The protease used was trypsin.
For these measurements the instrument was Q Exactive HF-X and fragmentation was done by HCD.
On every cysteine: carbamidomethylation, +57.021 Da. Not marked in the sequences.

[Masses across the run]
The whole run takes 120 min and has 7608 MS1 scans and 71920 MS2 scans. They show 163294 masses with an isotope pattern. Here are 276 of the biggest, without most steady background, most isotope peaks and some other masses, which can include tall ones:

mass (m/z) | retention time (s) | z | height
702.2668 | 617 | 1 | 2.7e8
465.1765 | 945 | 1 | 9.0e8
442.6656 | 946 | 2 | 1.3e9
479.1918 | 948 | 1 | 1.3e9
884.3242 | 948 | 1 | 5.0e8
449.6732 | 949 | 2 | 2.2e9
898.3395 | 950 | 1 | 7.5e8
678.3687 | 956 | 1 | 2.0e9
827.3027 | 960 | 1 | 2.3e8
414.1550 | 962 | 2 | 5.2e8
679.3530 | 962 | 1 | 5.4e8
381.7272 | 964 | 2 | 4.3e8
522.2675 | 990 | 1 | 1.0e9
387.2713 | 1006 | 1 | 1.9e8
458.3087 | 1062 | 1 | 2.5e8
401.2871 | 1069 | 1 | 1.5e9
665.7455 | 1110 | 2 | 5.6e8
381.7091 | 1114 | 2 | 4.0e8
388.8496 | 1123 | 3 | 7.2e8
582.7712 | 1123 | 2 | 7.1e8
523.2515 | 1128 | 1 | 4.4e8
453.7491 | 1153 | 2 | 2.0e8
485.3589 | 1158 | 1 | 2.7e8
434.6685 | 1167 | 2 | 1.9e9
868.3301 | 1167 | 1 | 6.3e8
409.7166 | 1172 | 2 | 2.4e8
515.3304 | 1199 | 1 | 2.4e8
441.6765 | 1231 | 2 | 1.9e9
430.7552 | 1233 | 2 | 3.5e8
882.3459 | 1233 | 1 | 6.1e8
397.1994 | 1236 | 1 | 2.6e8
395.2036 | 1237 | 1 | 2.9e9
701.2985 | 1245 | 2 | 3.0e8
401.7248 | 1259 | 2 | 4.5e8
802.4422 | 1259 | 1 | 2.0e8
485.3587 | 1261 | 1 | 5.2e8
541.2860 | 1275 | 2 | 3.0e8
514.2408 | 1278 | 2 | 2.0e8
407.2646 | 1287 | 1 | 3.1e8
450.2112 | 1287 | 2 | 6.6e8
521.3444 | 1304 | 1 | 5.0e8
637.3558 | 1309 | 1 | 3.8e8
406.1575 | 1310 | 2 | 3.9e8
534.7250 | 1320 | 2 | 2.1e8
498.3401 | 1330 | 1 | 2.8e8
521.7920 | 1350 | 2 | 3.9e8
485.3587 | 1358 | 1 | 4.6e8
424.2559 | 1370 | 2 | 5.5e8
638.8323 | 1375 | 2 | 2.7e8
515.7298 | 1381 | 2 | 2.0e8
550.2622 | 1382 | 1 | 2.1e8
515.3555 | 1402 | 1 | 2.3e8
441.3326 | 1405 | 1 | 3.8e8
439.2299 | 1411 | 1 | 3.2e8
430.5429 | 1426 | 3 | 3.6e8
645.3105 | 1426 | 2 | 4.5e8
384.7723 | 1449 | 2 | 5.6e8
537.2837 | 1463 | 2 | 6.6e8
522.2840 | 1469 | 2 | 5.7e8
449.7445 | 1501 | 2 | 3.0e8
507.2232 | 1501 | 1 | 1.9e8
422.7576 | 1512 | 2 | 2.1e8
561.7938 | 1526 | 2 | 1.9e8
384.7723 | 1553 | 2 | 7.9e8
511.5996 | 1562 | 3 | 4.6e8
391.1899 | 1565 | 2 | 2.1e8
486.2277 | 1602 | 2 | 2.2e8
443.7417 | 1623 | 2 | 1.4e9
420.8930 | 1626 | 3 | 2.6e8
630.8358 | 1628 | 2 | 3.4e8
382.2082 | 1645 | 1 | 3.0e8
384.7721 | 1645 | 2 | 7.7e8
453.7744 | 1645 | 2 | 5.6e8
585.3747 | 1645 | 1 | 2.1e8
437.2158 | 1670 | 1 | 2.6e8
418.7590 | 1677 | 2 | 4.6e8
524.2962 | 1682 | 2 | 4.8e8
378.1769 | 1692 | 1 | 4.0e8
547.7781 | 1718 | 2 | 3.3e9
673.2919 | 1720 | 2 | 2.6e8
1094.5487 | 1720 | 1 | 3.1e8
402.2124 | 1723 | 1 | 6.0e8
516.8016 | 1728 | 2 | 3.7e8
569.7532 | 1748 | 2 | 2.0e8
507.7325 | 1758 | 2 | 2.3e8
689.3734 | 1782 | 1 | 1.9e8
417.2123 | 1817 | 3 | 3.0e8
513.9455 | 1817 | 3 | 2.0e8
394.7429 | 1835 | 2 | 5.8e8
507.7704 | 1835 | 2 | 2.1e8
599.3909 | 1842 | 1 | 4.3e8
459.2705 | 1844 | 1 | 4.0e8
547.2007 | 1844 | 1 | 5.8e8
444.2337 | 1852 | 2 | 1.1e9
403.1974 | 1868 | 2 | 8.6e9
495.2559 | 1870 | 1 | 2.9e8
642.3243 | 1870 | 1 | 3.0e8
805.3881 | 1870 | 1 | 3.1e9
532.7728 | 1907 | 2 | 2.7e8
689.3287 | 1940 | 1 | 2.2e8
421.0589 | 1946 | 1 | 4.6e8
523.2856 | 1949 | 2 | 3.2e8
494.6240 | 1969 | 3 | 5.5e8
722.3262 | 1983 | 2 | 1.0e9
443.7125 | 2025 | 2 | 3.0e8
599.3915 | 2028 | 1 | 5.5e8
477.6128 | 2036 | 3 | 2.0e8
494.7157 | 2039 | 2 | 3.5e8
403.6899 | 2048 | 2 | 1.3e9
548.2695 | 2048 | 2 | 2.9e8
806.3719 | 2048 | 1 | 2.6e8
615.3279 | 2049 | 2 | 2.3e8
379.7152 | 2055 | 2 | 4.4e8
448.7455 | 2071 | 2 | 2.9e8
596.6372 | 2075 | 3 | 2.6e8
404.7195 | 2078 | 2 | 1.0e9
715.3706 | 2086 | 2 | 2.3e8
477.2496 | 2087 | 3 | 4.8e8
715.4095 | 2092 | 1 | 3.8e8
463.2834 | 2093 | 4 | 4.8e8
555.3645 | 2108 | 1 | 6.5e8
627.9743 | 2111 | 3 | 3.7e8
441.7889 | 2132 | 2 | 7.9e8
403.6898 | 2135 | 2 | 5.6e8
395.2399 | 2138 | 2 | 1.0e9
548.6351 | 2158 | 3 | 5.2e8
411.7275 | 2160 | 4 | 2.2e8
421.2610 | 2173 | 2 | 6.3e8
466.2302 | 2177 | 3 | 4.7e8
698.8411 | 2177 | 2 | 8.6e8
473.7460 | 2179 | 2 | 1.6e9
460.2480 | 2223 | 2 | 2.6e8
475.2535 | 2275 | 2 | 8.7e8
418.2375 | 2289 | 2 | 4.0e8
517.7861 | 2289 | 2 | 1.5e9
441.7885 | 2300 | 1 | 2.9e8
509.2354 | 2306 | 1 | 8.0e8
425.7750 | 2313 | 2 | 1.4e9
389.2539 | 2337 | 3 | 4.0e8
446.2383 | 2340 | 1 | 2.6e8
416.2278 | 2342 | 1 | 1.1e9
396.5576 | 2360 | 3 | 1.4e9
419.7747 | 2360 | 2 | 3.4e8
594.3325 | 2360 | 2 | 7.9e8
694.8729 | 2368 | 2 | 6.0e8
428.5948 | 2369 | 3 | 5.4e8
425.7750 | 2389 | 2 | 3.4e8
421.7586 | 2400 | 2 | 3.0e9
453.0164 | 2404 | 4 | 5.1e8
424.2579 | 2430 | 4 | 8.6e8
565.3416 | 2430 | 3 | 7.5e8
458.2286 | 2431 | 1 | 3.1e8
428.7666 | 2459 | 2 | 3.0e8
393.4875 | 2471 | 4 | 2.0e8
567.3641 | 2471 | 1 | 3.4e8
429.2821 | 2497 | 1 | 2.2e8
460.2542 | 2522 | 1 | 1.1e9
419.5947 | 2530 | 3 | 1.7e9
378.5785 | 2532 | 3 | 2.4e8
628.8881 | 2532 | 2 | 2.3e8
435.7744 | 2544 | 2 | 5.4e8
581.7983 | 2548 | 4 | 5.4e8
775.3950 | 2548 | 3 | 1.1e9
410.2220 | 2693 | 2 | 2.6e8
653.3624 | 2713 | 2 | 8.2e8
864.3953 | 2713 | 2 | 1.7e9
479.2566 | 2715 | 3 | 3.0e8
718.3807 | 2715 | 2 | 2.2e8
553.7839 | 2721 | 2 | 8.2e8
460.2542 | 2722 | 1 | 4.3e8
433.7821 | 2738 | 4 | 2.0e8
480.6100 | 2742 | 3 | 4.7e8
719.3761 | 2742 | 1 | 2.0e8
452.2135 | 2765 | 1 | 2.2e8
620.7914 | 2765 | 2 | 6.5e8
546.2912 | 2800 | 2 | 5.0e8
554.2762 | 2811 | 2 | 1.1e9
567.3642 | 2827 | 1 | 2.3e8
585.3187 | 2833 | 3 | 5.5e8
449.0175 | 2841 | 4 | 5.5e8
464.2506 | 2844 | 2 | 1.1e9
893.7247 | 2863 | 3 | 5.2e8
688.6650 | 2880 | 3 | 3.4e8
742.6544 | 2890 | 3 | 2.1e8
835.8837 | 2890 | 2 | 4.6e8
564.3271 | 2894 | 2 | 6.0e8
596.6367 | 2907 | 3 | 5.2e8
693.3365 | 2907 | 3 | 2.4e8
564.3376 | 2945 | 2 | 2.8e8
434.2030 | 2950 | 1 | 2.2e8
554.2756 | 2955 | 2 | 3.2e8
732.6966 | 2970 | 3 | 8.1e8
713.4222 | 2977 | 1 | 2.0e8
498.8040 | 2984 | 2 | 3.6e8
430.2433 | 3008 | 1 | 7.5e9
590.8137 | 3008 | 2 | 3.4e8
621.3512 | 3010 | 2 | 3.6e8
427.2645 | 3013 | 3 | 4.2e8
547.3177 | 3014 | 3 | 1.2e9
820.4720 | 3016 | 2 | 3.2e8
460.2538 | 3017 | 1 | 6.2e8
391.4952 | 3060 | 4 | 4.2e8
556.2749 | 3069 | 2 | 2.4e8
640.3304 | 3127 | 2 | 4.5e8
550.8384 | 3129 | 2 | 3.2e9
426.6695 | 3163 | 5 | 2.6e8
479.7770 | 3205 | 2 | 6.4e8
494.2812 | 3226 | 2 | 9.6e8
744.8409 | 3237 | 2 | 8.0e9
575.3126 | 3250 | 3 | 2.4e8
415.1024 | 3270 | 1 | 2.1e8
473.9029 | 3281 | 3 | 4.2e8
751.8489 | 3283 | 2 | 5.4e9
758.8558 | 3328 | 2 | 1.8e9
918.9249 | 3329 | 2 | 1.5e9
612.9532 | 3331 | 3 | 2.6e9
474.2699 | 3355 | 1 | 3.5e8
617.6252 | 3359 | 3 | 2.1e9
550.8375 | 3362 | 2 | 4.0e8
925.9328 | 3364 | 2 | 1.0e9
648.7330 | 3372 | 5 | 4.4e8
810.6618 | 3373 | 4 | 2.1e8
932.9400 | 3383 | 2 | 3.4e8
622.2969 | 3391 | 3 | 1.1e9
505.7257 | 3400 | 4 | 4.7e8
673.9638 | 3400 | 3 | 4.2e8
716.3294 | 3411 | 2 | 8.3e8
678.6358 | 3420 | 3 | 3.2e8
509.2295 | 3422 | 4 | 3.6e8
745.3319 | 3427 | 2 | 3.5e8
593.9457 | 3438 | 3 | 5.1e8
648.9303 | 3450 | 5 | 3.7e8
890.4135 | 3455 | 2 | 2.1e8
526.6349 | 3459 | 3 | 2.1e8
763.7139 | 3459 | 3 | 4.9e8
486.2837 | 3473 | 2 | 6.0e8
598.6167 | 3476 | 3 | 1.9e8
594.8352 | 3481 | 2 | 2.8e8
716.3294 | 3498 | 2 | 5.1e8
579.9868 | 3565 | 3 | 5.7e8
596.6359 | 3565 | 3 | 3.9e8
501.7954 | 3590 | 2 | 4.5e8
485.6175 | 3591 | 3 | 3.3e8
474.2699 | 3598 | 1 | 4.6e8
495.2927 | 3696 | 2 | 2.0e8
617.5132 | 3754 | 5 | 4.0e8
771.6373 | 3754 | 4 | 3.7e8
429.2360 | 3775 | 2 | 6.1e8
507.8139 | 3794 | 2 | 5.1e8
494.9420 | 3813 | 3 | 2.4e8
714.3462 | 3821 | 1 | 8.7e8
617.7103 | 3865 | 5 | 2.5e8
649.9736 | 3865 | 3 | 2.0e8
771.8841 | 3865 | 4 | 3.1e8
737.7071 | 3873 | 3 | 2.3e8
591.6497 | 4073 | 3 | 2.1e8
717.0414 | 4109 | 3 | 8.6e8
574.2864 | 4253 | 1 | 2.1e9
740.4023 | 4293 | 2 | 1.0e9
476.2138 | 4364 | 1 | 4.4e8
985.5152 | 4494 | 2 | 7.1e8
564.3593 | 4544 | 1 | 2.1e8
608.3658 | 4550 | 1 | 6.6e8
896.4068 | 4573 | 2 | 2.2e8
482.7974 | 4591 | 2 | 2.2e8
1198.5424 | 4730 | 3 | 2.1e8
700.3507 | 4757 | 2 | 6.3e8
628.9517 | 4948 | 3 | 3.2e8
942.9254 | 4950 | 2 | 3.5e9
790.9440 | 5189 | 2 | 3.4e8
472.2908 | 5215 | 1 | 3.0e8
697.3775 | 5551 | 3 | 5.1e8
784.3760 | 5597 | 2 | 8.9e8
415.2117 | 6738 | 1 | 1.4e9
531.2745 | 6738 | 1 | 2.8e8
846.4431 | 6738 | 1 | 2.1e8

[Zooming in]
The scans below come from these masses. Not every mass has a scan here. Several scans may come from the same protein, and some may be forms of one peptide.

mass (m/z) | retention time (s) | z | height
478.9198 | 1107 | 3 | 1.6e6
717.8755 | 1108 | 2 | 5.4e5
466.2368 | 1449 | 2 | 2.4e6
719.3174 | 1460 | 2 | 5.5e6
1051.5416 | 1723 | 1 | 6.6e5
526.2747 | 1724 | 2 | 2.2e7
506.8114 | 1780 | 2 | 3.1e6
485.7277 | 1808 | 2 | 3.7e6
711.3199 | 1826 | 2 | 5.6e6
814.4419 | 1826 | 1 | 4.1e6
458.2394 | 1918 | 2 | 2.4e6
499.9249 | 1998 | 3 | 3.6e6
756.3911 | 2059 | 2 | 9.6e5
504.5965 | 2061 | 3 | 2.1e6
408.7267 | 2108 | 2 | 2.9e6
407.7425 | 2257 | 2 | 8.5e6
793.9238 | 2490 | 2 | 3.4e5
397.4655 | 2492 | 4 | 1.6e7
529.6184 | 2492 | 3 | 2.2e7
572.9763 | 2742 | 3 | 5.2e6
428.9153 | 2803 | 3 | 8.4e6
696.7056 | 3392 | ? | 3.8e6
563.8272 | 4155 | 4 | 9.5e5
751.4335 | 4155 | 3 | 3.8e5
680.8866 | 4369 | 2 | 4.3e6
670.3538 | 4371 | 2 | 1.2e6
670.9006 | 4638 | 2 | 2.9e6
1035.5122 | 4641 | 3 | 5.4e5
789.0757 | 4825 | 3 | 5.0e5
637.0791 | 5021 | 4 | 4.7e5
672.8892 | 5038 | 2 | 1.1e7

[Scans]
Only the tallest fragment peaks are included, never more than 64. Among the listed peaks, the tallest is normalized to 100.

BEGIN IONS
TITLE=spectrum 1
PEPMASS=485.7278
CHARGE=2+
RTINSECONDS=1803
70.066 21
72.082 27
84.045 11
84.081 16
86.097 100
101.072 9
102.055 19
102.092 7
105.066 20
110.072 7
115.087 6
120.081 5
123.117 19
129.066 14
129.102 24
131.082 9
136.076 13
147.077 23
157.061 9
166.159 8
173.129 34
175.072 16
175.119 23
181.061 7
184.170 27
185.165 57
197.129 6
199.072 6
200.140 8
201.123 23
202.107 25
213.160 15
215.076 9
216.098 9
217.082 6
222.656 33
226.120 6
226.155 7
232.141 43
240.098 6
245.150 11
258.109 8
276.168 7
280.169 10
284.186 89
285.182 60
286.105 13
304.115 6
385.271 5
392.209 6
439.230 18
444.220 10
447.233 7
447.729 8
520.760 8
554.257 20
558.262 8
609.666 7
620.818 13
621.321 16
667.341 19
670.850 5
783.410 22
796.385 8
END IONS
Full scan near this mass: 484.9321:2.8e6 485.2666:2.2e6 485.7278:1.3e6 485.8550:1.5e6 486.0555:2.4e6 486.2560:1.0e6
Fragment matches: 86.10 (imm. L/I); 175.12 (y1); 147.08 (a2); 554.26 (y4); 102.06 (imm. E); 667.34 (y5); 439.23 (y3); 175.07 (b2); 286.11 (b3-H2O); 136.08 (imm. Y); 84.05 (imm. E-H2O); 157.06 (b2-H2O); 796.39 (y6); 276.17 (y2); 304.12 (b3)
Likeliest peptide: SSELDYTR
Match probability: 99%
Lower-ranked matches: n/a

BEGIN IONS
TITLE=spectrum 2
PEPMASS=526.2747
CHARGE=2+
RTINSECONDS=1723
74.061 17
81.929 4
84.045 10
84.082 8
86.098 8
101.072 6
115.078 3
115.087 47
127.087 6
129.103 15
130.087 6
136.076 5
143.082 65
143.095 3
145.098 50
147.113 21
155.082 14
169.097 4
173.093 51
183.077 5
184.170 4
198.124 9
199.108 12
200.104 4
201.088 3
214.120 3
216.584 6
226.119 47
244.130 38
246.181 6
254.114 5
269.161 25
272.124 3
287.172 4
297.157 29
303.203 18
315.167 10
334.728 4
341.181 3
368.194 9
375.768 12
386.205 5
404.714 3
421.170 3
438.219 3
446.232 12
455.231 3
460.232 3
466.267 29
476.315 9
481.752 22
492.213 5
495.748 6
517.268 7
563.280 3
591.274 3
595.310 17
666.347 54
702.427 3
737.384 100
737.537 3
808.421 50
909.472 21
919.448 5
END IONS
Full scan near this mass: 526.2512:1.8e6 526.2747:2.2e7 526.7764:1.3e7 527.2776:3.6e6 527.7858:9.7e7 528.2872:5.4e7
Fragment matches: 737.38 (y7); 143.08 (b2); 666.35 (y6); 173.09 (int AT); 145.10 (int AT-CO); 808.42 (y8); 226.12 (b3-H2O); 115.09 (a2); 244.13 (b3); 466.27 (y4); 297.16 (b4-H2O); 481.75 (y10-H2O 2+); 147.11 (y1); 909.47 (y9); 303.20 (y3); 74.06 (imm. T); 595.31 (y5); 129.10 (y1-H2O); 155.08 (int AT-H2O); 446.23 (y9-H2O 2+); 315.17 (b4); 84.05 (imm. E-H2O); 368.19 (b5-H2O); 84.08 (imm. K-NH3); 517.27 (parent-H2O 2+); 130.09 (y1-NH3); 246.18 (y2); 183.08 (int AE-H2O); 136.08 (imm. Y); 254.11 (int AAE-H2O); 386.21 (b5); 287.17 (a4); 272.12 (int AAE); 421.17 (int AEYG); 214.12 (int AAA); 201.09 (int AE); 404.71 (y8 2+)
Likeliest peptide: AATAAAEYGVK
Match probability: 99%
Lower-ranked matches: n/a

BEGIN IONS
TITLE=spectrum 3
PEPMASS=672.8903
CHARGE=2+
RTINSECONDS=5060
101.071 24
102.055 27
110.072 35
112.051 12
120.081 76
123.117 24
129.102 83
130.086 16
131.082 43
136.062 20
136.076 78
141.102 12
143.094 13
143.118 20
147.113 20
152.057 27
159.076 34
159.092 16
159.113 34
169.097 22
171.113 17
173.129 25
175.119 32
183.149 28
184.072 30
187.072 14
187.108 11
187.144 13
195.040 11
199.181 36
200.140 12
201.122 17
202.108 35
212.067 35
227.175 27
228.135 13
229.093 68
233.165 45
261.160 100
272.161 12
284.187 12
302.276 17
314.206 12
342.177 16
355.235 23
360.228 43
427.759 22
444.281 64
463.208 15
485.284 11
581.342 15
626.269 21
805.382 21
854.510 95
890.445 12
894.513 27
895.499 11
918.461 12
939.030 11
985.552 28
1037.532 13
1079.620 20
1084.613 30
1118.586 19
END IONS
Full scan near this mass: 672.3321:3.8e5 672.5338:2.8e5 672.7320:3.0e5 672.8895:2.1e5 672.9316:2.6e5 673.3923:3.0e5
Fragment matches: 261.16 (b2); 854.51 (y7); 120.08 (imm. F); 233.17 (a2); 360.23 (b3); 175.12 (y1); 1084.61 (y9); 985.55 (y8); 102.06 (imm. E); 101.07 (imm. Q); 427.76 (y7 2+)
Likeliest peptide: IFVMPLEQVIR
Match probability: 90%
Lower-ranked matches: n/a

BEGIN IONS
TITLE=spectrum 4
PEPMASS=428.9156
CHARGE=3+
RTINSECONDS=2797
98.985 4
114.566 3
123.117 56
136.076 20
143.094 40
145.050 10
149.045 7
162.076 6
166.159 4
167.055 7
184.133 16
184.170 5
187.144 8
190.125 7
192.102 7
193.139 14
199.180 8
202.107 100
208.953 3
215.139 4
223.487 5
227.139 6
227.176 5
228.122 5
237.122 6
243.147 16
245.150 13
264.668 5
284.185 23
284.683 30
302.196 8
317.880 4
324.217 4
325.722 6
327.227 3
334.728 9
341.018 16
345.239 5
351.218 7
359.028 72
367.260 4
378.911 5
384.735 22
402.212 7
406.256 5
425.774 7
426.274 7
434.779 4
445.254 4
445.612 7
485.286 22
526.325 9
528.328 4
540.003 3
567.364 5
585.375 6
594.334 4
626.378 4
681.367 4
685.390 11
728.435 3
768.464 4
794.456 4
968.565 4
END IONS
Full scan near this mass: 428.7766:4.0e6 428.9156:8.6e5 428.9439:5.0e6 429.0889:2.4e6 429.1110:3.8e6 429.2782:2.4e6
Fragment matches: 136.08 (imm. Y); 243.15 (y2-H2O); 237.12 (a2); 594.33 (y5); 681.37 (y6); 794.46 (y7)
Likeliest peptide: YTILISPHVNK
Match probability: 90%
Lower-ranked matches: n/a

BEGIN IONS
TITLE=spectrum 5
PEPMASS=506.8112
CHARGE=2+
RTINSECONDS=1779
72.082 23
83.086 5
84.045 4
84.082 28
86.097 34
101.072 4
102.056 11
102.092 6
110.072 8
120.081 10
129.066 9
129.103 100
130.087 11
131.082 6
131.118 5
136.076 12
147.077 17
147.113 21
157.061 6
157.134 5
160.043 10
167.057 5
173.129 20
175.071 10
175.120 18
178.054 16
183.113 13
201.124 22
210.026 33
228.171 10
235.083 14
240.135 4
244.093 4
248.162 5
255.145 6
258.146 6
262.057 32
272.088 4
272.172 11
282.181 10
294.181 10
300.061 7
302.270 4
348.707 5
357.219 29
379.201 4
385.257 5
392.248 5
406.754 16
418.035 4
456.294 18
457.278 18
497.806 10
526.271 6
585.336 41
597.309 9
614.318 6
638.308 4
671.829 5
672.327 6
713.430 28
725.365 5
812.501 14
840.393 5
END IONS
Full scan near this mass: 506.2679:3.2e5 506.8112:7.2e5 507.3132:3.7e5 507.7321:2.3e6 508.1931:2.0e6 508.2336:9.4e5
Fragment matches: 585.34 (y5); 86.10 (imm. L/I); 357.22 (y6 2+); 713.43 (y6); 84.08 (imm. K-NH3); 72.08 (imm. V); 201.12 (b2); 173.13 (a2); 457.28 (y8 2+); 175.12 (y1); 456.29 (y4); 406.75 (y7 2+); 812.50 (y7); 183.11 (b2-H2O); 272.17 (y2); 102.06 (imm. E); 228.17 (int VK); 497.81 (parent-H2O 2+); 282.18 (b3-H2O); 255.15 (y2-NH3); 258.15 (int KE); 385.26 (y3); 348.71 (y6-NH3 2+); 240.14 (int KE-H2O); 84.05 (imm. E-H2O)
Likeliest peptide: VTVKEAIPR
Match probability: 99%
Lower-ranked matches: n/a
Apparently also in the isolation window: SSDQAFMTK, charge 2, m/z 507.73; its peaks: 147.11 (y1); 175.07 (b2); 248.16 (y2); 379.20 (y3); 526.27 (y4); 597.31 (y5); 725.37 (y6); 840.39 (y7)

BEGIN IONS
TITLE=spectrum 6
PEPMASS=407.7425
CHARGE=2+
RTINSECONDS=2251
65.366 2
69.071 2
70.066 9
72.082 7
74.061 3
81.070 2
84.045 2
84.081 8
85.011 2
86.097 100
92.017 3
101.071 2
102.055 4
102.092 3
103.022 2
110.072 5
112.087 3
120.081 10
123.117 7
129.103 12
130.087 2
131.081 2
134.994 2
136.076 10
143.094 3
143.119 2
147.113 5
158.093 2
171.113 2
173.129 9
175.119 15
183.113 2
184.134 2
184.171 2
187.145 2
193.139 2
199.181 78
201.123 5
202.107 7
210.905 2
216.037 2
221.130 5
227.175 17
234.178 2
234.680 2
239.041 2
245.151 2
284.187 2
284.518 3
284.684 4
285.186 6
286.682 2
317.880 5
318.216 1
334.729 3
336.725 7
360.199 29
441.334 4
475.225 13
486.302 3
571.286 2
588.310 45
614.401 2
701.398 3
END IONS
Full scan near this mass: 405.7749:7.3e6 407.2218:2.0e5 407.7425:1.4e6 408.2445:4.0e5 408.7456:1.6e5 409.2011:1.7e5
Fragment matches: 86.10 (imm. L/I); 199.18 (a2); 588.31 (y5); 360.20 (y3); 227.18 (b2); 175.12 (y1); 475.23 (y4); 701.40 (y6); 112.09 (imm. R-NH3); 84.05 (imm. Q-NH3); 158.09 (y1-NH3); 101.07 (imm. Q); 571.29 (y5-NH3)
Likeliest peptide: LILDGQR
Match probability: 98%
Lower-ranked matches: n/a
From: Glyceraldehyde-3-phosphate dehydrogenase (GAP, D7FSU9)

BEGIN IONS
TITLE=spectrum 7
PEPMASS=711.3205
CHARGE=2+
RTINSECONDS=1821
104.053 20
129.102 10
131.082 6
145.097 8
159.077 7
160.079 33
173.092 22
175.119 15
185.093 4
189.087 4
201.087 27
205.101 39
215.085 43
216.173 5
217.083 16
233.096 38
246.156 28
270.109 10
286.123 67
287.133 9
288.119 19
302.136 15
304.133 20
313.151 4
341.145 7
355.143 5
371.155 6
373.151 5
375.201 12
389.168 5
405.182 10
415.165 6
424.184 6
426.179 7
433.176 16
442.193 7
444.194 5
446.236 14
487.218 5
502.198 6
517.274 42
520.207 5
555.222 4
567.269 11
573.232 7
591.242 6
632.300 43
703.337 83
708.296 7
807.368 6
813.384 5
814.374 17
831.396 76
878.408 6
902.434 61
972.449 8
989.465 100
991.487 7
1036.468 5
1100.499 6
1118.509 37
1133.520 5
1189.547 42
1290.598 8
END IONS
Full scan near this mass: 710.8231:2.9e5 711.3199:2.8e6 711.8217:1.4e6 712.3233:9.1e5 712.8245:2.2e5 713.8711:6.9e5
Fragment matches: 989.47 (y10); 703.34 (y7); 831.40 (y8); 286.12 (b3-H2O); 902.43 (y9); 215.09 (b2-H2O); 632.30 (y6); 517.27 (y5); 1189.55 (y12); 205.10 (a2); 233.10 (b2); 1118.51 (y11); 246.16 (y2); 201.09 (int AE); 173.09 (int TA); 104.05 (imm. M); 304.13 (b3); 288.12 (int AES); 814.37 (y8-NH3); 217.08 (int ES); 433.18 (b4); 175.12 (y1); 302.14 (int TAE); 446.24 (y4); 375.20 (y3); 405.18 (a4); 270.11 (int AES-H2O); 287.13 (int SAQ); 1290.60 (y13); 145.10 (int TA-CO); 573.23 (b6-H2O); 159.08 (int SA); 131.08 (int SA-CO); 591.24 (b6); 502.20 (b5-H2O); 415.17 (b4-H2O); 1100.50 (y11-H2O); 389.17 (int TAES); 813.38 (y8-H2O); 520.21 (b5); 189.09 (int ES-CO)
Likeliest peptide: MTAESAQADAAEAR
Match probability: 99%
Lower-ranked matches: n/a

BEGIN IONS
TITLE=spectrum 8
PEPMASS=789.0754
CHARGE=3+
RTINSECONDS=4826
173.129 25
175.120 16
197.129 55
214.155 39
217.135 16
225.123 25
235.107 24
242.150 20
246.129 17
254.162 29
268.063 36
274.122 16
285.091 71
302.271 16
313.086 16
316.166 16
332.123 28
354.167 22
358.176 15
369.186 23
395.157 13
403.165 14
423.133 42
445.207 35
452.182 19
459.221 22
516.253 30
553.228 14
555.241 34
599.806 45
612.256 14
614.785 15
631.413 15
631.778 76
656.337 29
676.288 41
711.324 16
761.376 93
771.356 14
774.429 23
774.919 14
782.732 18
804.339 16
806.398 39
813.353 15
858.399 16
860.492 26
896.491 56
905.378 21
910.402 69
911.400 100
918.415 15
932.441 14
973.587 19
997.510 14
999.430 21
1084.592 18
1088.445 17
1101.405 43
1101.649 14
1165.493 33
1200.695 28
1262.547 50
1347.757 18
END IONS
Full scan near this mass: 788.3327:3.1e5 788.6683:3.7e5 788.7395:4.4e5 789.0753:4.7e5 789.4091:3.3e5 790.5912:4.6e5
Fragment matches: 896.49 (y16 2+); 214.16 (a2); 445.21 (int PFAE); 555.24 (b5-H2O); 1200.70 (y11); 860.49 (y8); 225.12 (b2-NH3); 774.43 (y14 2+); 354.17 (b3-NH3); 999.43 (b9-H2O); 242.15 (b2); 973.59 (y9); 782.73 (parent-H2O 3+); 1084.59 (y10-NH3); 1347.76 (y12); 316.17 (int PFA); 631.41 (y6); 997.51 (y18 2+)
Likeliest peptide: QLESDPFAEFVQLNDKGSIVK picked at isotope +1
Match probability: 90%
Lower-ranked matches: n/a

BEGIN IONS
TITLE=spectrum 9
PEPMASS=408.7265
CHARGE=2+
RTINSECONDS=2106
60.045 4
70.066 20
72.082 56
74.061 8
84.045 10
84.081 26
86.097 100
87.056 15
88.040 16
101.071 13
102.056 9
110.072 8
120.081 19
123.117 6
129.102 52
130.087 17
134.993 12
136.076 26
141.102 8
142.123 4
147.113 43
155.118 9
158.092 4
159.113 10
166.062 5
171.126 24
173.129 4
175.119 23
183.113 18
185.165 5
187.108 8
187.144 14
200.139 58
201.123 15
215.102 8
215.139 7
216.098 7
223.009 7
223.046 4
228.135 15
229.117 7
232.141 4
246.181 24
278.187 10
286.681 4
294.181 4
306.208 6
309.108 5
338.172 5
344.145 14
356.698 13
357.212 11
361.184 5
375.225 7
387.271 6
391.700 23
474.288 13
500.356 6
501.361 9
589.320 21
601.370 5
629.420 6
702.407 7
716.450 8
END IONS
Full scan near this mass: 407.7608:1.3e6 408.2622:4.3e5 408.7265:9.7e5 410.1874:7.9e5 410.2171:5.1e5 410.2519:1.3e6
Fragment matches: 86.10 (imm. L/I); 200.14 (a2); 72.08 (imm. V); 129.10 (y1-H2O); 147.11 (y1); 84.08 (imm. K-NH3); 246.18 (y2); 589.32 (y5); 130.09 (y1-NH3); 88.04 (imm. D); 87.06 (a1); 201.12 (int LD-CO); 228.14 (b2); 344.15 (int DVE); 474.29 (y4); 357.21 (y3-H2O); 84.05 (imm. E-H2O); 102.06 (imm. E); 187.11 (int DV-CO); 215.10 (int DV); 229.12 (int LD); 375.23 (y3); 702.41 (y6)
Likeliest peptide: NLDVEVK
Match probability: 99%
Lower-ranked matches: n/a

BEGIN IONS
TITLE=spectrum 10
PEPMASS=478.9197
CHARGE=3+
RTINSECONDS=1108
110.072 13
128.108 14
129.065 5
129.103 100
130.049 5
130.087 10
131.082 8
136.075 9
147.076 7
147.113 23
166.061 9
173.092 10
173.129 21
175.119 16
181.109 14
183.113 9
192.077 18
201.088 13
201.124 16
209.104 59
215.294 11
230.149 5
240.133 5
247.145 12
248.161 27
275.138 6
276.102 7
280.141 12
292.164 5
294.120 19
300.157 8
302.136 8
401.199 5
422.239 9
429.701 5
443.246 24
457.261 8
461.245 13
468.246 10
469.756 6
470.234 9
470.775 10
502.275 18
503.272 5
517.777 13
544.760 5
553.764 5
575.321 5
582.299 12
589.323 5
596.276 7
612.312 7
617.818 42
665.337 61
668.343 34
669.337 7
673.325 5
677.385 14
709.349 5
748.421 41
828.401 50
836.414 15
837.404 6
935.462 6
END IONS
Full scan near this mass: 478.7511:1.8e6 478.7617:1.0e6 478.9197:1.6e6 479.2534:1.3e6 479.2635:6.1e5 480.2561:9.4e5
Fragment matches: 129.10 (y1-H2O); 617.82 (y11 2+); 668.34 (y12 2+); 147.11 (y1); 173.13 (a2); 201.12 (b2); 836.41 (y7); 110.07 (imm. H); 517.78 (y9 2+); 582.30 (y10 2+); 468.25 (y8 2+); 130.09 (y1-NH3); 183.11 (b2-H2O); 300.16 (int AEV); 302.14 (int TAE); 401.20 (b4)
Likeliest peptide: VTAEVVSHGRHDK
Match probability: 99%
Lower-ranked matches: n/a

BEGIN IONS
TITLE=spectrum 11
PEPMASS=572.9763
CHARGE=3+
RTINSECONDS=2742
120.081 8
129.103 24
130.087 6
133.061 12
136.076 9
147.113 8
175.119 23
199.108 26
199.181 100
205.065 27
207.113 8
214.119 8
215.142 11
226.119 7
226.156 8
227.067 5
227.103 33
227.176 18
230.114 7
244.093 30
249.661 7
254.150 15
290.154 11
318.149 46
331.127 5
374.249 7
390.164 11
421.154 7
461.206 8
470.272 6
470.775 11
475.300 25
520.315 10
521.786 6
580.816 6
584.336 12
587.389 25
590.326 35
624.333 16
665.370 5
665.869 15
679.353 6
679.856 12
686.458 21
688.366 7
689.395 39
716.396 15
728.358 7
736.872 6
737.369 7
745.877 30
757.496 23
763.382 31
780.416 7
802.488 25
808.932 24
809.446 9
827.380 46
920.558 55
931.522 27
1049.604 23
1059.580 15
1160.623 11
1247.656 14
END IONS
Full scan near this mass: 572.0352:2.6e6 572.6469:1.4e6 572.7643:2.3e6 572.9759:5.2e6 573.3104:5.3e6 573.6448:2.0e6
Fragment matches: 199.18 (a2); 689.40 (y6); 590.33 (y5); 745.88 (y13 2+); 244.09 (int DQ); 931.52 (y8); 475.30 (y4); 175.12 (y1); 227.18 (b2); 624.33 (y11 2+); 1059.58 (y9); 1247.66 (y11); 679.86 (y12-NH3 2+); 1160.62 (y10); 688.37 (y12 2+); 737.37 (y13-NH3 2+); 230.11 (int TQ); 374.25 (y3); 736.87 (y13-H2O 2+); 679.35 (y12-H2O 2+); 580.82 (y10 2+); 521.79 (y9-NH3 2+); 331.13 (int DQS)
Likeliest peptide: LIDQSTQEIVDTAKR
Match probability: 99%
Lower-ranked matches: n/a

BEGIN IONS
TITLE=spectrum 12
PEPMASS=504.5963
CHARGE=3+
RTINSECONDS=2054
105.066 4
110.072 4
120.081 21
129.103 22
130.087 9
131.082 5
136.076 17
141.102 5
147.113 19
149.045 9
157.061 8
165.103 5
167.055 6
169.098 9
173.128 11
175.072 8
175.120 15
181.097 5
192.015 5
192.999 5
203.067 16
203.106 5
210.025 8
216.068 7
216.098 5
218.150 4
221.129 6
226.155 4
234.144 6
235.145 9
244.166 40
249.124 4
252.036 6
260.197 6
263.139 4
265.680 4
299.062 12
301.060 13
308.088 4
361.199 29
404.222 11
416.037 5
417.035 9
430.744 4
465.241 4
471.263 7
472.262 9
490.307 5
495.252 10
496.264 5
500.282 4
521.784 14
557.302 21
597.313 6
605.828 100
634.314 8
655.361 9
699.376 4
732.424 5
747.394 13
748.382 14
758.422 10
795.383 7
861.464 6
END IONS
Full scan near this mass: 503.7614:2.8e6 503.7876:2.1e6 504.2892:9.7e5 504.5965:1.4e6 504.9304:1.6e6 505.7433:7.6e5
Fragment matches: 605.83 (y10 2+); 557.30 (y9 2+); 203.07 (b2); 175.12 (y1); 521.78 (y8 2+); 404.22 (y10 3+); 655.36 (y11 2+); 175.07 (a2); 597.31 (y10-NH3 2+); 465.24 (y7 2+)
Likeliest peptide: SDVPALQACPQR[+14.0157]R
Match probability: 95%
Lower-ranked matches: n/a

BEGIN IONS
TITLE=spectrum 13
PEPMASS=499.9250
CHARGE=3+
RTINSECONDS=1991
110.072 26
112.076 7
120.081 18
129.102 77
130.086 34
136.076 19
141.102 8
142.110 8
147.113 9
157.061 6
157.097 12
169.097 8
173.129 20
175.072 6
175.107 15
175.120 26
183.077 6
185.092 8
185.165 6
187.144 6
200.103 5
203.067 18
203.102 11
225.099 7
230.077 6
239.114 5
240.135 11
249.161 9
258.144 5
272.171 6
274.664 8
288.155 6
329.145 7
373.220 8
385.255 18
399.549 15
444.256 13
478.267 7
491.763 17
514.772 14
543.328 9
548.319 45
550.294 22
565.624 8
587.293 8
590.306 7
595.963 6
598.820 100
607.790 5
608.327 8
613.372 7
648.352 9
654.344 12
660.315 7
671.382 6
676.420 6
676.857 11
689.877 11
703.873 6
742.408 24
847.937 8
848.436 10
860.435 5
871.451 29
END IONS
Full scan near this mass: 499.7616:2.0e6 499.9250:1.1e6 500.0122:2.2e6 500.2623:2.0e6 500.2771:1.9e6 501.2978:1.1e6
Compared with scan 12, this peptide measures about 14.01 Da lighter. Recurring here: scan 12's b2 and y1. Moved by the same mass, divided by the ion's charge: scan 12's y8 2+ to 514.77, y9 2+ to 550.29, y10 2+ to 598.82, y10 3+ to 399.55, y11 2+ to 648.35.
Fragment matches: 598.82 (y10 2+); 175.12 (y1); 550.29 (y9 2+); 203.07 (b2); 399.55 (y10 3+); 514.77 (y8 2+); 648.35 (y11 2+); 590.31 (y10-NH3 2+); 175.07 (a2)
Likeliest peptide: SDVPALQACPQRR
Match probability: 90%
Lower-ranked matches: n/a

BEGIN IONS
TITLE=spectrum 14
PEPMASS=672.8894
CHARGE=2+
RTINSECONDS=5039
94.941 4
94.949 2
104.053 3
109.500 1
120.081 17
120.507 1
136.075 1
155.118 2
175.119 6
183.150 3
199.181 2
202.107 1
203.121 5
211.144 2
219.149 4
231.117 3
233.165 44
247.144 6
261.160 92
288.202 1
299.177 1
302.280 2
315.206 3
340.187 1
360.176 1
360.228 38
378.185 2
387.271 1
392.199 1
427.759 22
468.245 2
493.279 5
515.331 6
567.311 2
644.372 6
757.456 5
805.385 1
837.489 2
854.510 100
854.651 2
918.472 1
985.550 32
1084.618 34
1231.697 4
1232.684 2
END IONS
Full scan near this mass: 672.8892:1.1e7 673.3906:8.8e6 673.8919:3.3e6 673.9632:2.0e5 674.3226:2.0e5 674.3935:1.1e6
Same precursor as scan 3 and at about the same time. The peaks in common include scan 3's b2, b3, y1, y7, y7 2+, y8 and y9.
Fragment matches: 854.51 (y7); 261.16 (b2); 233.17 (a2); 360.23 (b3); 1084.62 (y9); 985.55 (y8); 427.76 (y7 2+); 120.08 (imm. F); 515.33 (y4); 175.12 (y1); 644.37 (y5); 247.14 (int FV); 203.12 (int VM-CO); 493.28 (y8 2+); 757.46 (y6); 1231.70 (y10); 219.15 (int FV-CO); 183.15 (int PL-CO); 231.12 (int VM); 104.05 (imm. M); 567.31 (int PLEQV); 837.49 (y7-NH3); 468.25 (int PLEQ); 211.14 (int PL); 378.19 (int FVM); 288.20 (y2); 387.27 (y3); 340.19 (int PLE)
Likeliest peptide: IFVMPLEQVIR
Match probability: 99%
Lower-ranked matches: n/a

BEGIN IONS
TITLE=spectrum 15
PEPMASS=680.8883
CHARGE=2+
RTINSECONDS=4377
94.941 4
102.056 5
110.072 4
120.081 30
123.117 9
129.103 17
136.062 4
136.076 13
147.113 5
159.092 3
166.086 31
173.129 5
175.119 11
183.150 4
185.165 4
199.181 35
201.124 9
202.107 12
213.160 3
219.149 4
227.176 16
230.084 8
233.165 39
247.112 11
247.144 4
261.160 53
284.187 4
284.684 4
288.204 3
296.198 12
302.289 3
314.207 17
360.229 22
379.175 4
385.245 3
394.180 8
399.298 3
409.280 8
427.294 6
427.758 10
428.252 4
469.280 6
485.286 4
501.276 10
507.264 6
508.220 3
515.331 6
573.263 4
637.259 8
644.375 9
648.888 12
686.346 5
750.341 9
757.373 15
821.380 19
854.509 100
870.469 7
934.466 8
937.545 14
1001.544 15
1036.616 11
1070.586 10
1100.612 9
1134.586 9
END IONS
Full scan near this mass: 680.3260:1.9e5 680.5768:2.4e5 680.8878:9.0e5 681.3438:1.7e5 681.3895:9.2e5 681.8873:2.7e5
Against scan 3, this peptide measures about 16.00 Da heavier. Recurring here: scan 3's b2, b3, y1, y7 and y7 2+. Shifted by that mass: that scan's y8 to 1001.54, y9 to 1100.61.
Fragment matches: 854.51 (y7); 261.16 (b2); 233.17 (a2); 120.08 (imm. F); 360.23 (b3); 1001.54 (y8); 937.55 (y8-CH4SO); 648.89 (parent-CH4SO 2+); 175.12 (y1); 1036.62 (y9-CH4SO); 247.11 (int VM[+15.9949]); 427.76 (y7 2+); 501.28 (y8 2+); 644.38 (y5); 1100.61 (y9); 394.18 (int FVM[+15.9949]); 507.26 (b4); 469.28 (y8-CH4SO 2+); 515.33 (y4); 102.06 (imm. E); 219.15 (int FV-CO); 247.14 (int FV); 185.17 (int VI-CO); 288.20 (y2); 213.16 (int VI)
Likeliest peptide: IFVM[+15.9949]PLEQVIR
Match probability: 99%
Lower-ranked matches: n/a
Apparently also in the isolation window: LISLIAIEEGM[+15.9949]R, charge 2, m/z 680.88; its peaks: 227.18 (b2); 314.21 (b3); 379.18 (y3); 427.29 (b4); 508.22 (y4); 637.26 (y5); 750.34 (y6); 821.38 (y7); 934.47 (y8); 1134.59 (y10)

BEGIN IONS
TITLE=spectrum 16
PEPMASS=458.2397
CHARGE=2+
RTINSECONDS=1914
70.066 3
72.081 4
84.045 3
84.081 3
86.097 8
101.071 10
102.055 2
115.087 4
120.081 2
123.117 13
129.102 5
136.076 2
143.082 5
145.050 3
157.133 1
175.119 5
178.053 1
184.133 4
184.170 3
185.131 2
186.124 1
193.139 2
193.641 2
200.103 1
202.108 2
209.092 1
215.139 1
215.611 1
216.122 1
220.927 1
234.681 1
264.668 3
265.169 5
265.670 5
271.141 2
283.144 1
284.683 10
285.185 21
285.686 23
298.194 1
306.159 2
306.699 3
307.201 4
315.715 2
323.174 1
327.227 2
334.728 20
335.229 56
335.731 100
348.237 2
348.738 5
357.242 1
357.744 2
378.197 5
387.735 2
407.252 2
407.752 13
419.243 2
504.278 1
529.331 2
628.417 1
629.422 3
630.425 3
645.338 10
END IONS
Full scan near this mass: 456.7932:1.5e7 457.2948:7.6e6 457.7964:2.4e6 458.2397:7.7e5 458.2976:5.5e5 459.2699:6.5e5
Fragment matches: 101.07 (imm. Q); 645.34 (y5); 86.10 (imm. L/I); 175.12 (y1); 143.08 (b2); 378.20 (y6-H2O 2+); 115.09 (a2); 84.05 (imm. E-H2O); 70.07 (imm. P); 306.16 (y2); 419.24 (y3); 271.14 (b3); 102.06 (imm. E); 323.17 (y5 2+)
Likeliest peptide: AAQPELMR
Match probability: 90%
Lower-ranked matches: n/a

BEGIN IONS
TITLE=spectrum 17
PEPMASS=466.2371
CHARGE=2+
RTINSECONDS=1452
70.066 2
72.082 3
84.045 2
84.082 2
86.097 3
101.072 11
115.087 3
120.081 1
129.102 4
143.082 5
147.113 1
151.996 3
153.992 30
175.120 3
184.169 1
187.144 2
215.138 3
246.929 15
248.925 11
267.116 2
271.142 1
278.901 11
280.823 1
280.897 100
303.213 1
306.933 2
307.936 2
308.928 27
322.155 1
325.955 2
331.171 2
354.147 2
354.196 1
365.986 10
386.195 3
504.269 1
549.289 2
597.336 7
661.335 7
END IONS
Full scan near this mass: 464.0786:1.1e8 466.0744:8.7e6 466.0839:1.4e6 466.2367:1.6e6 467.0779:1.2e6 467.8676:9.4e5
Compared with scan 16, this peptide measures about 15.99 Da heavier. Shared peaks include scan 16's b2, b3 and y1. Shifted by that mass, divided by the ion's charge: scan 16's y2 to 322.16, y5 to 661.34, y5 2+ to 331.17.
Fragment matches: 101.07 (imm. Q); 597.34 (y5-CH4SO); 661.34 (y5); 143.08 (b2); 115.09 (a2); 86.10 (imm. L/I); 386.20 (y6-H2O 2+); 175.12 (y1); 84.05 (imm. E-H2O); 70.07 (imm. P); 331.17 (y5 2+); 271.14 (b3); 322.16 (y2)
Likeliest peptide: AAQPELM[+15.9949]R
Match probability: 90%
Lower-ranked matches: n/a

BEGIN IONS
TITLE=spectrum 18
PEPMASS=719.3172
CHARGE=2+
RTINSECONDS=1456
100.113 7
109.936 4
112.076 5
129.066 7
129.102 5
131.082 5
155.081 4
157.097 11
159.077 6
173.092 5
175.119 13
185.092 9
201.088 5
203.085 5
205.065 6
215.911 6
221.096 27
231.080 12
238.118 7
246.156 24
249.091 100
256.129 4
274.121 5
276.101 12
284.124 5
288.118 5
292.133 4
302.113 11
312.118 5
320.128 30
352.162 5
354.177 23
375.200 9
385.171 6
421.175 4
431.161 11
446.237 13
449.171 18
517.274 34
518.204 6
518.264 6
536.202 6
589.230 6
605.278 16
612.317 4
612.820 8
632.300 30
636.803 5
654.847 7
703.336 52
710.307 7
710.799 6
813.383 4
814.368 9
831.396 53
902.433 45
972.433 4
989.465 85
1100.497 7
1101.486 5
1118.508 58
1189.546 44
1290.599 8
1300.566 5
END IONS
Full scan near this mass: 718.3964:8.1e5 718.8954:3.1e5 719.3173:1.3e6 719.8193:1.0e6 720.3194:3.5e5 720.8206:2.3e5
Relative to scan 7, this peptide measures about 15.99 Da heavier. The peaks in common include scan 7's y6, y7, y8, y9, y10, y11, y12 and y13. Moved by the same mass: scan 7's b2 to 249.09, b3 to 320.13, b4 to 449.17, b5 to 536.20.
Fragment matches: 249.09 (b2); 989.47 (y10); 1118.51 (y11); 831.40 (y8); 703.34 (y7); 902.43 (y9); 1189.55 (y12); 517.27 (y5); 320.13 (b3); 632.30 (y6); 221.10 (a2); 246.16 (y2); 449.17 (b4); 175.12 (y1); 446.24 (y4); 231.08 (b2-H2O); 431.16 (b4-H2O); 185.09 (b2-CH4SO); 814.37 (y8-NH3); 375.20 (y3); 1290.60 (y13); 1100.50 (y11-H2O); 710.31 (parent-H2O 2+); 589.23 (b6-H2O); 159.08 (int SA); 536.20 (b5); 385.17 (b4-CH4SO); 710.80 (parent-NH3 2+); 201.09 (int AE); 1101.49 (y11-NH3); 173.09 (int TA); 131.08 (int SA-CO); 288.12 (int AES); 155.08 (int TA-H2O); 972.43 (y10-NH3); 813.38 (y8-H2O); 256.13 (b3-CH4SO); 292.13 (a3); 421.18 (a4)
Likeliest peptide: M[+15.9949]TAESAQADAAEAR
Match probability: 99%
Lower-ranked matches: n/a

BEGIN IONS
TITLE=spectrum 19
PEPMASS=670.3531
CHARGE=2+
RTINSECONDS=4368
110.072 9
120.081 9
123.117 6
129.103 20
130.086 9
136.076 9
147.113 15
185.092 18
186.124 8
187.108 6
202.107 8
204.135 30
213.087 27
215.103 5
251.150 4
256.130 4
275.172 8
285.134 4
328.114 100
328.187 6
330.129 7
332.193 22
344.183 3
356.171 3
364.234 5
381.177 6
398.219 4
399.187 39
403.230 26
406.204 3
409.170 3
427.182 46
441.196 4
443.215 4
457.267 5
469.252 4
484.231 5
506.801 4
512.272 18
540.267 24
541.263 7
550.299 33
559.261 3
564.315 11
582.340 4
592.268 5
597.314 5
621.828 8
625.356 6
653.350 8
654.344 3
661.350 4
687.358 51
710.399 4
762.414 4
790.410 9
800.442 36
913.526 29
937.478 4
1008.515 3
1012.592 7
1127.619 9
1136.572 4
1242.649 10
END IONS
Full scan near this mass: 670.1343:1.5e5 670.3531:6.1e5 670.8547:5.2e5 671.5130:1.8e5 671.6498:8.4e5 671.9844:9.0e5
Fragment matches: 328.11 (b3); 687.36 (y7); 427.18 (b4); 399.19 (a4); 800.44 (y8); 550.30 (y6); 204.14 (y2); 913.53 (y9); 213.09 (b2); 403.23 (y5); 540.27 (b5); 332.19 (y4); 129.10 (y1-H2O); 185.09 (a2); 512.27 (a5); 147.11 (y1); 564.32 (y11 2+); 1242.65 (y12); 1127.62 (y11); 120.08 (imm. F); 110.07 (imm. H); 790.41 (b7); 130.09 (y1-NH3); 621.83 (y12 2+); 186.12 (y2-H2O); 275.17 (y3); 653.35 (b6); 1012.59 (y10); 330.13 (int DDV); 328.19 (int DVL); 187.11 (y2-NH3); 625.36 (a6); 364.23 (int LLH); 215.10 (int DV); 457.27 (y9 2+); 937.48 (b8); 661.35 (parent-H2O 2+); 1136.57 (b11); 285.13 (int HF); 251.15 (int LH); 506.80 (y10 2+); 443.22 (int DDVL); 762.41 (a7); 398.22 (int LHF); 1008.52 (b9); 344.18 (y7 2+); 409.17 (b4-H2O); 356.17 (int HFA)
Likeliest peptide: PDDVLLHFAGAGK
Match probability: 99%
Lower-ranked matches: n/a

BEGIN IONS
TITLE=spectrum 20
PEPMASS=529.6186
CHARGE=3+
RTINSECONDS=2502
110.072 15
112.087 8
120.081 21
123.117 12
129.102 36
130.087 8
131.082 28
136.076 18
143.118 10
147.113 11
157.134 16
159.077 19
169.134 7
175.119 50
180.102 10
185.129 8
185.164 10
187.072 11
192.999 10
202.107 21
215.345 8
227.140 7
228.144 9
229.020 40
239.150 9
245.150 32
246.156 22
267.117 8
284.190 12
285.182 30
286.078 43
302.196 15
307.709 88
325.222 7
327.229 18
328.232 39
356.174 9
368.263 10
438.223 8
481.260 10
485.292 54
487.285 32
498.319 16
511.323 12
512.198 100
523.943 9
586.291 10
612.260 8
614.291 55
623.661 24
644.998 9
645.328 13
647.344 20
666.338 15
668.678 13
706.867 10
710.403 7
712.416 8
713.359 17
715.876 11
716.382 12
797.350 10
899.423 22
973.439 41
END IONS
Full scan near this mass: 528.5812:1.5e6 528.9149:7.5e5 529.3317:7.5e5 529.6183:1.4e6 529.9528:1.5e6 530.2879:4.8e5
Fragment matches: 307.71 (y5 2+); 614.29 (b5); 175.12 (y1); 973.44 (b8); 487.29 (y8 2+); 120.08 (b2-NH3 2+); 498.32 (y4-NH3); 666.34 (y11 2+); 586.29 (a5); 706.87 (b12 2+); 239.15 (b2-NH3); 523.94 (parent-NH3 3+); 356.17 (b6 2+); 112.09 (imm. R-NH3); 712.42 (y6-NH3)
Likeliest peptide: VRDNEPFDVALRR
Match probability: 90%
Lower-ranked matches: n/a

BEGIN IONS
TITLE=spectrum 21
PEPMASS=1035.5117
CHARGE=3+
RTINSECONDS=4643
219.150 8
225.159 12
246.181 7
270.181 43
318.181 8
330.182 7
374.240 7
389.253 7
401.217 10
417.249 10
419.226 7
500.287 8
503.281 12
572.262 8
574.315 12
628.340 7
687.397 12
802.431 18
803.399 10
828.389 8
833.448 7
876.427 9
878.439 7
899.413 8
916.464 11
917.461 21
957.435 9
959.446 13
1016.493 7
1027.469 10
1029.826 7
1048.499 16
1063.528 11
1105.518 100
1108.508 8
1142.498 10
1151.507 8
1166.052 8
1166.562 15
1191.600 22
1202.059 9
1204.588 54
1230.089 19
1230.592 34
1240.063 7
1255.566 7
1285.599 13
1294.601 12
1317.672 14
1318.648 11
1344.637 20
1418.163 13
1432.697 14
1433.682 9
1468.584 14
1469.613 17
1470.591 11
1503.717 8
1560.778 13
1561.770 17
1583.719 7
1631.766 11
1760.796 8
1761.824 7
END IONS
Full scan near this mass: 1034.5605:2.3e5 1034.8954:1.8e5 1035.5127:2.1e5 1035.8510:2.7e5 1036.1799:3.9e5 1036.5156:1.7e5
Fragment matches: 1105.52 (y10); 1204.59 (y11); 270.18 (b3); 1230.59 (y25 2+ iso1); 917.46 (y8); 1344.64 (y27 2+); 1230.09 (y25 2+); 802.43 (y7); 1048.50 (y9); 1166.56 (y23 2+ iso1); 1432.70 (y13); 1317.67 (y12); 1285.60 (y26-NH3 2+); 1418.16 (y28 2+); 503.28 (y4); 574.32 (y5); 687.40 (y6); 417.25 (b4); 318.18 (int AVF); 500.29 (b5-H2O); 1166.05 (y23 2+); 419.23 (int AVFT); 374.24 (y3); 628.34 (b6-H2O); 1029.83 (parent-NH3 3+); 389.25 (a4); 246.18 (y2)
Likeliest peptide: VAVFTQGANADAAKEAGADIVGMDDLAEQVK
Match probability: 99%
Lower-ranked matches: n/a

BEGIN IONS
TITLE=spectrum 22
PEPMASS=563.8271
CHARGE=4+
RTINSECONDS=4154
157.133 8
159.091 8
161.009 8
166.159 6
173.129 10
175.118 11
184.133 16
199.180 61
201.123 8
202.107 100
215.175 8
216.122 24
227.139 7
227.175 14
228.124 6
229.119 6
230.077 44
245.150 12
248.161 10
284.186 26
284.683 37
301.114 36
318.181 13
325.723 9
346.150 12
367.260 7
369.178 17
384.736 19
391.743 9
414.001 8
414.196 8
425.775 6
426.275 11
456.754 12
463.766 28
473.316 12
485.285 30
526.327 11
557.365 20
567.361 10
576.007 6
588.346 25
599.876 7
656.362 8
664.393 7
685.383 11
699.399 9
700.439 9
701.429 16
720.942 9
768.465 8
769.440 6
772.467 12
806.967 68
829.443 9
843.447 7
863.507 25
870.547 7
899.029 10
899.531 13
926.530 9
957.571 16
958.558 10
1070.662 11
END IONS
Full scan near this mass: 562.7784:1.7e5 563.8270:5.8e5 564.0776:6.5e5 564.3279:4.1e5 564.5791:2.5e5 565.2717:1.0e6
Fragment matches: 806.97 (y15 2+); 199.18 (a2); 301.11 (int DNA); 863.51 (y16 2+); 557.37 (y5); 957.57 (y9); 227.18 (b2); 899.53 (y17 2+ iso1); 1070.66 (y10); 248.16 (y2); 899.03 (y17 2+); 720.94 (y13 2+); 414.20 (int IDNA); 870.55 (y8); 599.88 (y11 2+); 664.39 (y12 2+); 576.01 (y16 3+)
Likeliest peptide: LIDNAIGDLEKLSGQKPLVTK
Match probability: 99%
Lower-ranked matches: n/a

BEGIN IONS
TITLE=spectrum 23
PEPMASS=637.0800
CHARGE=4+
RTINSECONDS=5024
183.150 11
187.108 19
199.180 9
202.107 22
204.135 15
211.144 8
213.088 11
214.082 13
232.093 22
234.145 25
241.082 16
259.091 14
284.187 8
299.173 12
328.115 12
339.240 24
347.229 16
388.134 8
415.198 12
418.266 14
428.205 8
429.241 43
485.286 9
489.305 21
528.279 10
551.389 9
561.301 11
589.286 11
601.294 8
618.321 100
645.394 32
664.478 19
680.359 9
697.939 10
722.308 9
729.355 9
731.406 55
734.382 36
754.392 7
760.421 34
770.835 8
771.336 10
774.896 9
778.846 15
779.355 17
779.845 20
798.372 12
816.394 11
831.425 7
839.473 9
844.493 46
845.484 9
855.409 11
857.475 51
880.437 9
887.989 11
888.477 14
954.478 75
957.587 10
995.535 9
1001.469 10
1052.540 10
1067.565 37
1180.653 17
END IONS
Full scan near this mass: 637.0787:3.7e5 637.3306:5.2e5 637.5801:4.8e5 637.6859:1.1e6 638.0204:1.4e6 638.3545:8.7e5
Fragment matches: 734.38 (y21 3+); 232.09 (b3); 187.11 (y2-NH3); 204.14 (y2); 214.08 (b3-H2O); 887.99 (y17 2+); 1052.54 (y20 2+); 774.90 (y15 2+); 880.44 (y8); 831.43 (y16 2+)
Likeliest peptide: SGSLPDDVLLHFAGAGKEIFEASGK
Match probability: 90%
Lower-ranked matches: n/a

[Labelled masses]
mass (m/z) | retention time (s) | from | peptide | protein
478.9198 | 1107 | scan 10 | VTAEVVSHGRHDK | -
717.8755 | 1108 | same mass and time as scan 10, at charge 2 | VTAEVVSHGRHDK | -
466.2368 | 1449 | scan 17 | AAQPELM[+15.9949]R | -
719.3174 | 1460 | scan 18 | M[+15.9949]TAESAQADAAEAR | -
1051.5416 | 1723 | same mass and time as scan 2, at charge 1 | AATAAAEYGVK | -
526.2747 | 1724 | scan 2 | AATAAAEYGVK | -
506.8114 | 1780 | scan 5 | VTVKEAIPR | -
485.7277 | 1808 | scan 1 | SSELDYTR | -
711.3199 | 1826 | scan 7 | MTAESAQADAAEAR | -
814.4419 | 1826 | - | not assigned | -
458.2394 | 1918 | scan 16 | AAQPELMR | -
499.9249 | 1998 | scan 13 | SDVPALQACPQRR | -
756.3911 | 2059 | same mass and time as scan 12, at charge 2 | SDVPALQACPQR[+14.0157]R | -
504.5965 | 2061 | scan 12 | SDVPALQACPQR[+14.0157]R | -
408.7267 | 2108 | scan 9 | NLDVEVK | -
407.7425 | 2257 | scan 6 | LILDGQR | GAP
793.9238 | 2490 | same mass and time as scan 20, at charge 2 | VRDNEPFDVALRR | -
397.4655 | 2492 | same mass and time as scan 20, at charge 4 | VRDNEPFDVALRR | -
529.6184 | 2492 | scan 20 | VRDNEPFDVALRR | -
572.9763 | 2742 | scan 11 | LIDQSTQEIVDTAKR | -
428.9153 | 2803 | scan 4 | YTILISPHVNK | -
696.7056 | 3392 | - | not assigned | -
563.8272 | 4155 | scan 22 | LIDNAIGDLEKLSGQKPLVTK | -
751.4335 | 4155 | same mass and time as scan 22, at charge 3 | LIDNAIGDLEKLSGQKPLVTK | -
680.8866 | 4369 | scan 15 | IFVM[+15.9949]PLEQVIR | -
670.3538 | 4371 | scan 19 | PDDVLLHFAGAGK | -
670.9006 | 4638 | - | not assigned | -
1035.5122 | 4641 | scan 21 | VAVFTQGANADAAKEAGADIVGMDDLAEQVK | -
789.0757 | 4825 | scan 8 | QLESDPFAEFVQLNDKGSIVK picked at isotope +1 | -
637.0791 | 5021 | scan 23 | SGSLPDDVLLHFAGAGKEIFEASGK | -
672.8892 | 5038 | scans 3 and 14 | IFVMPLEQVIR | -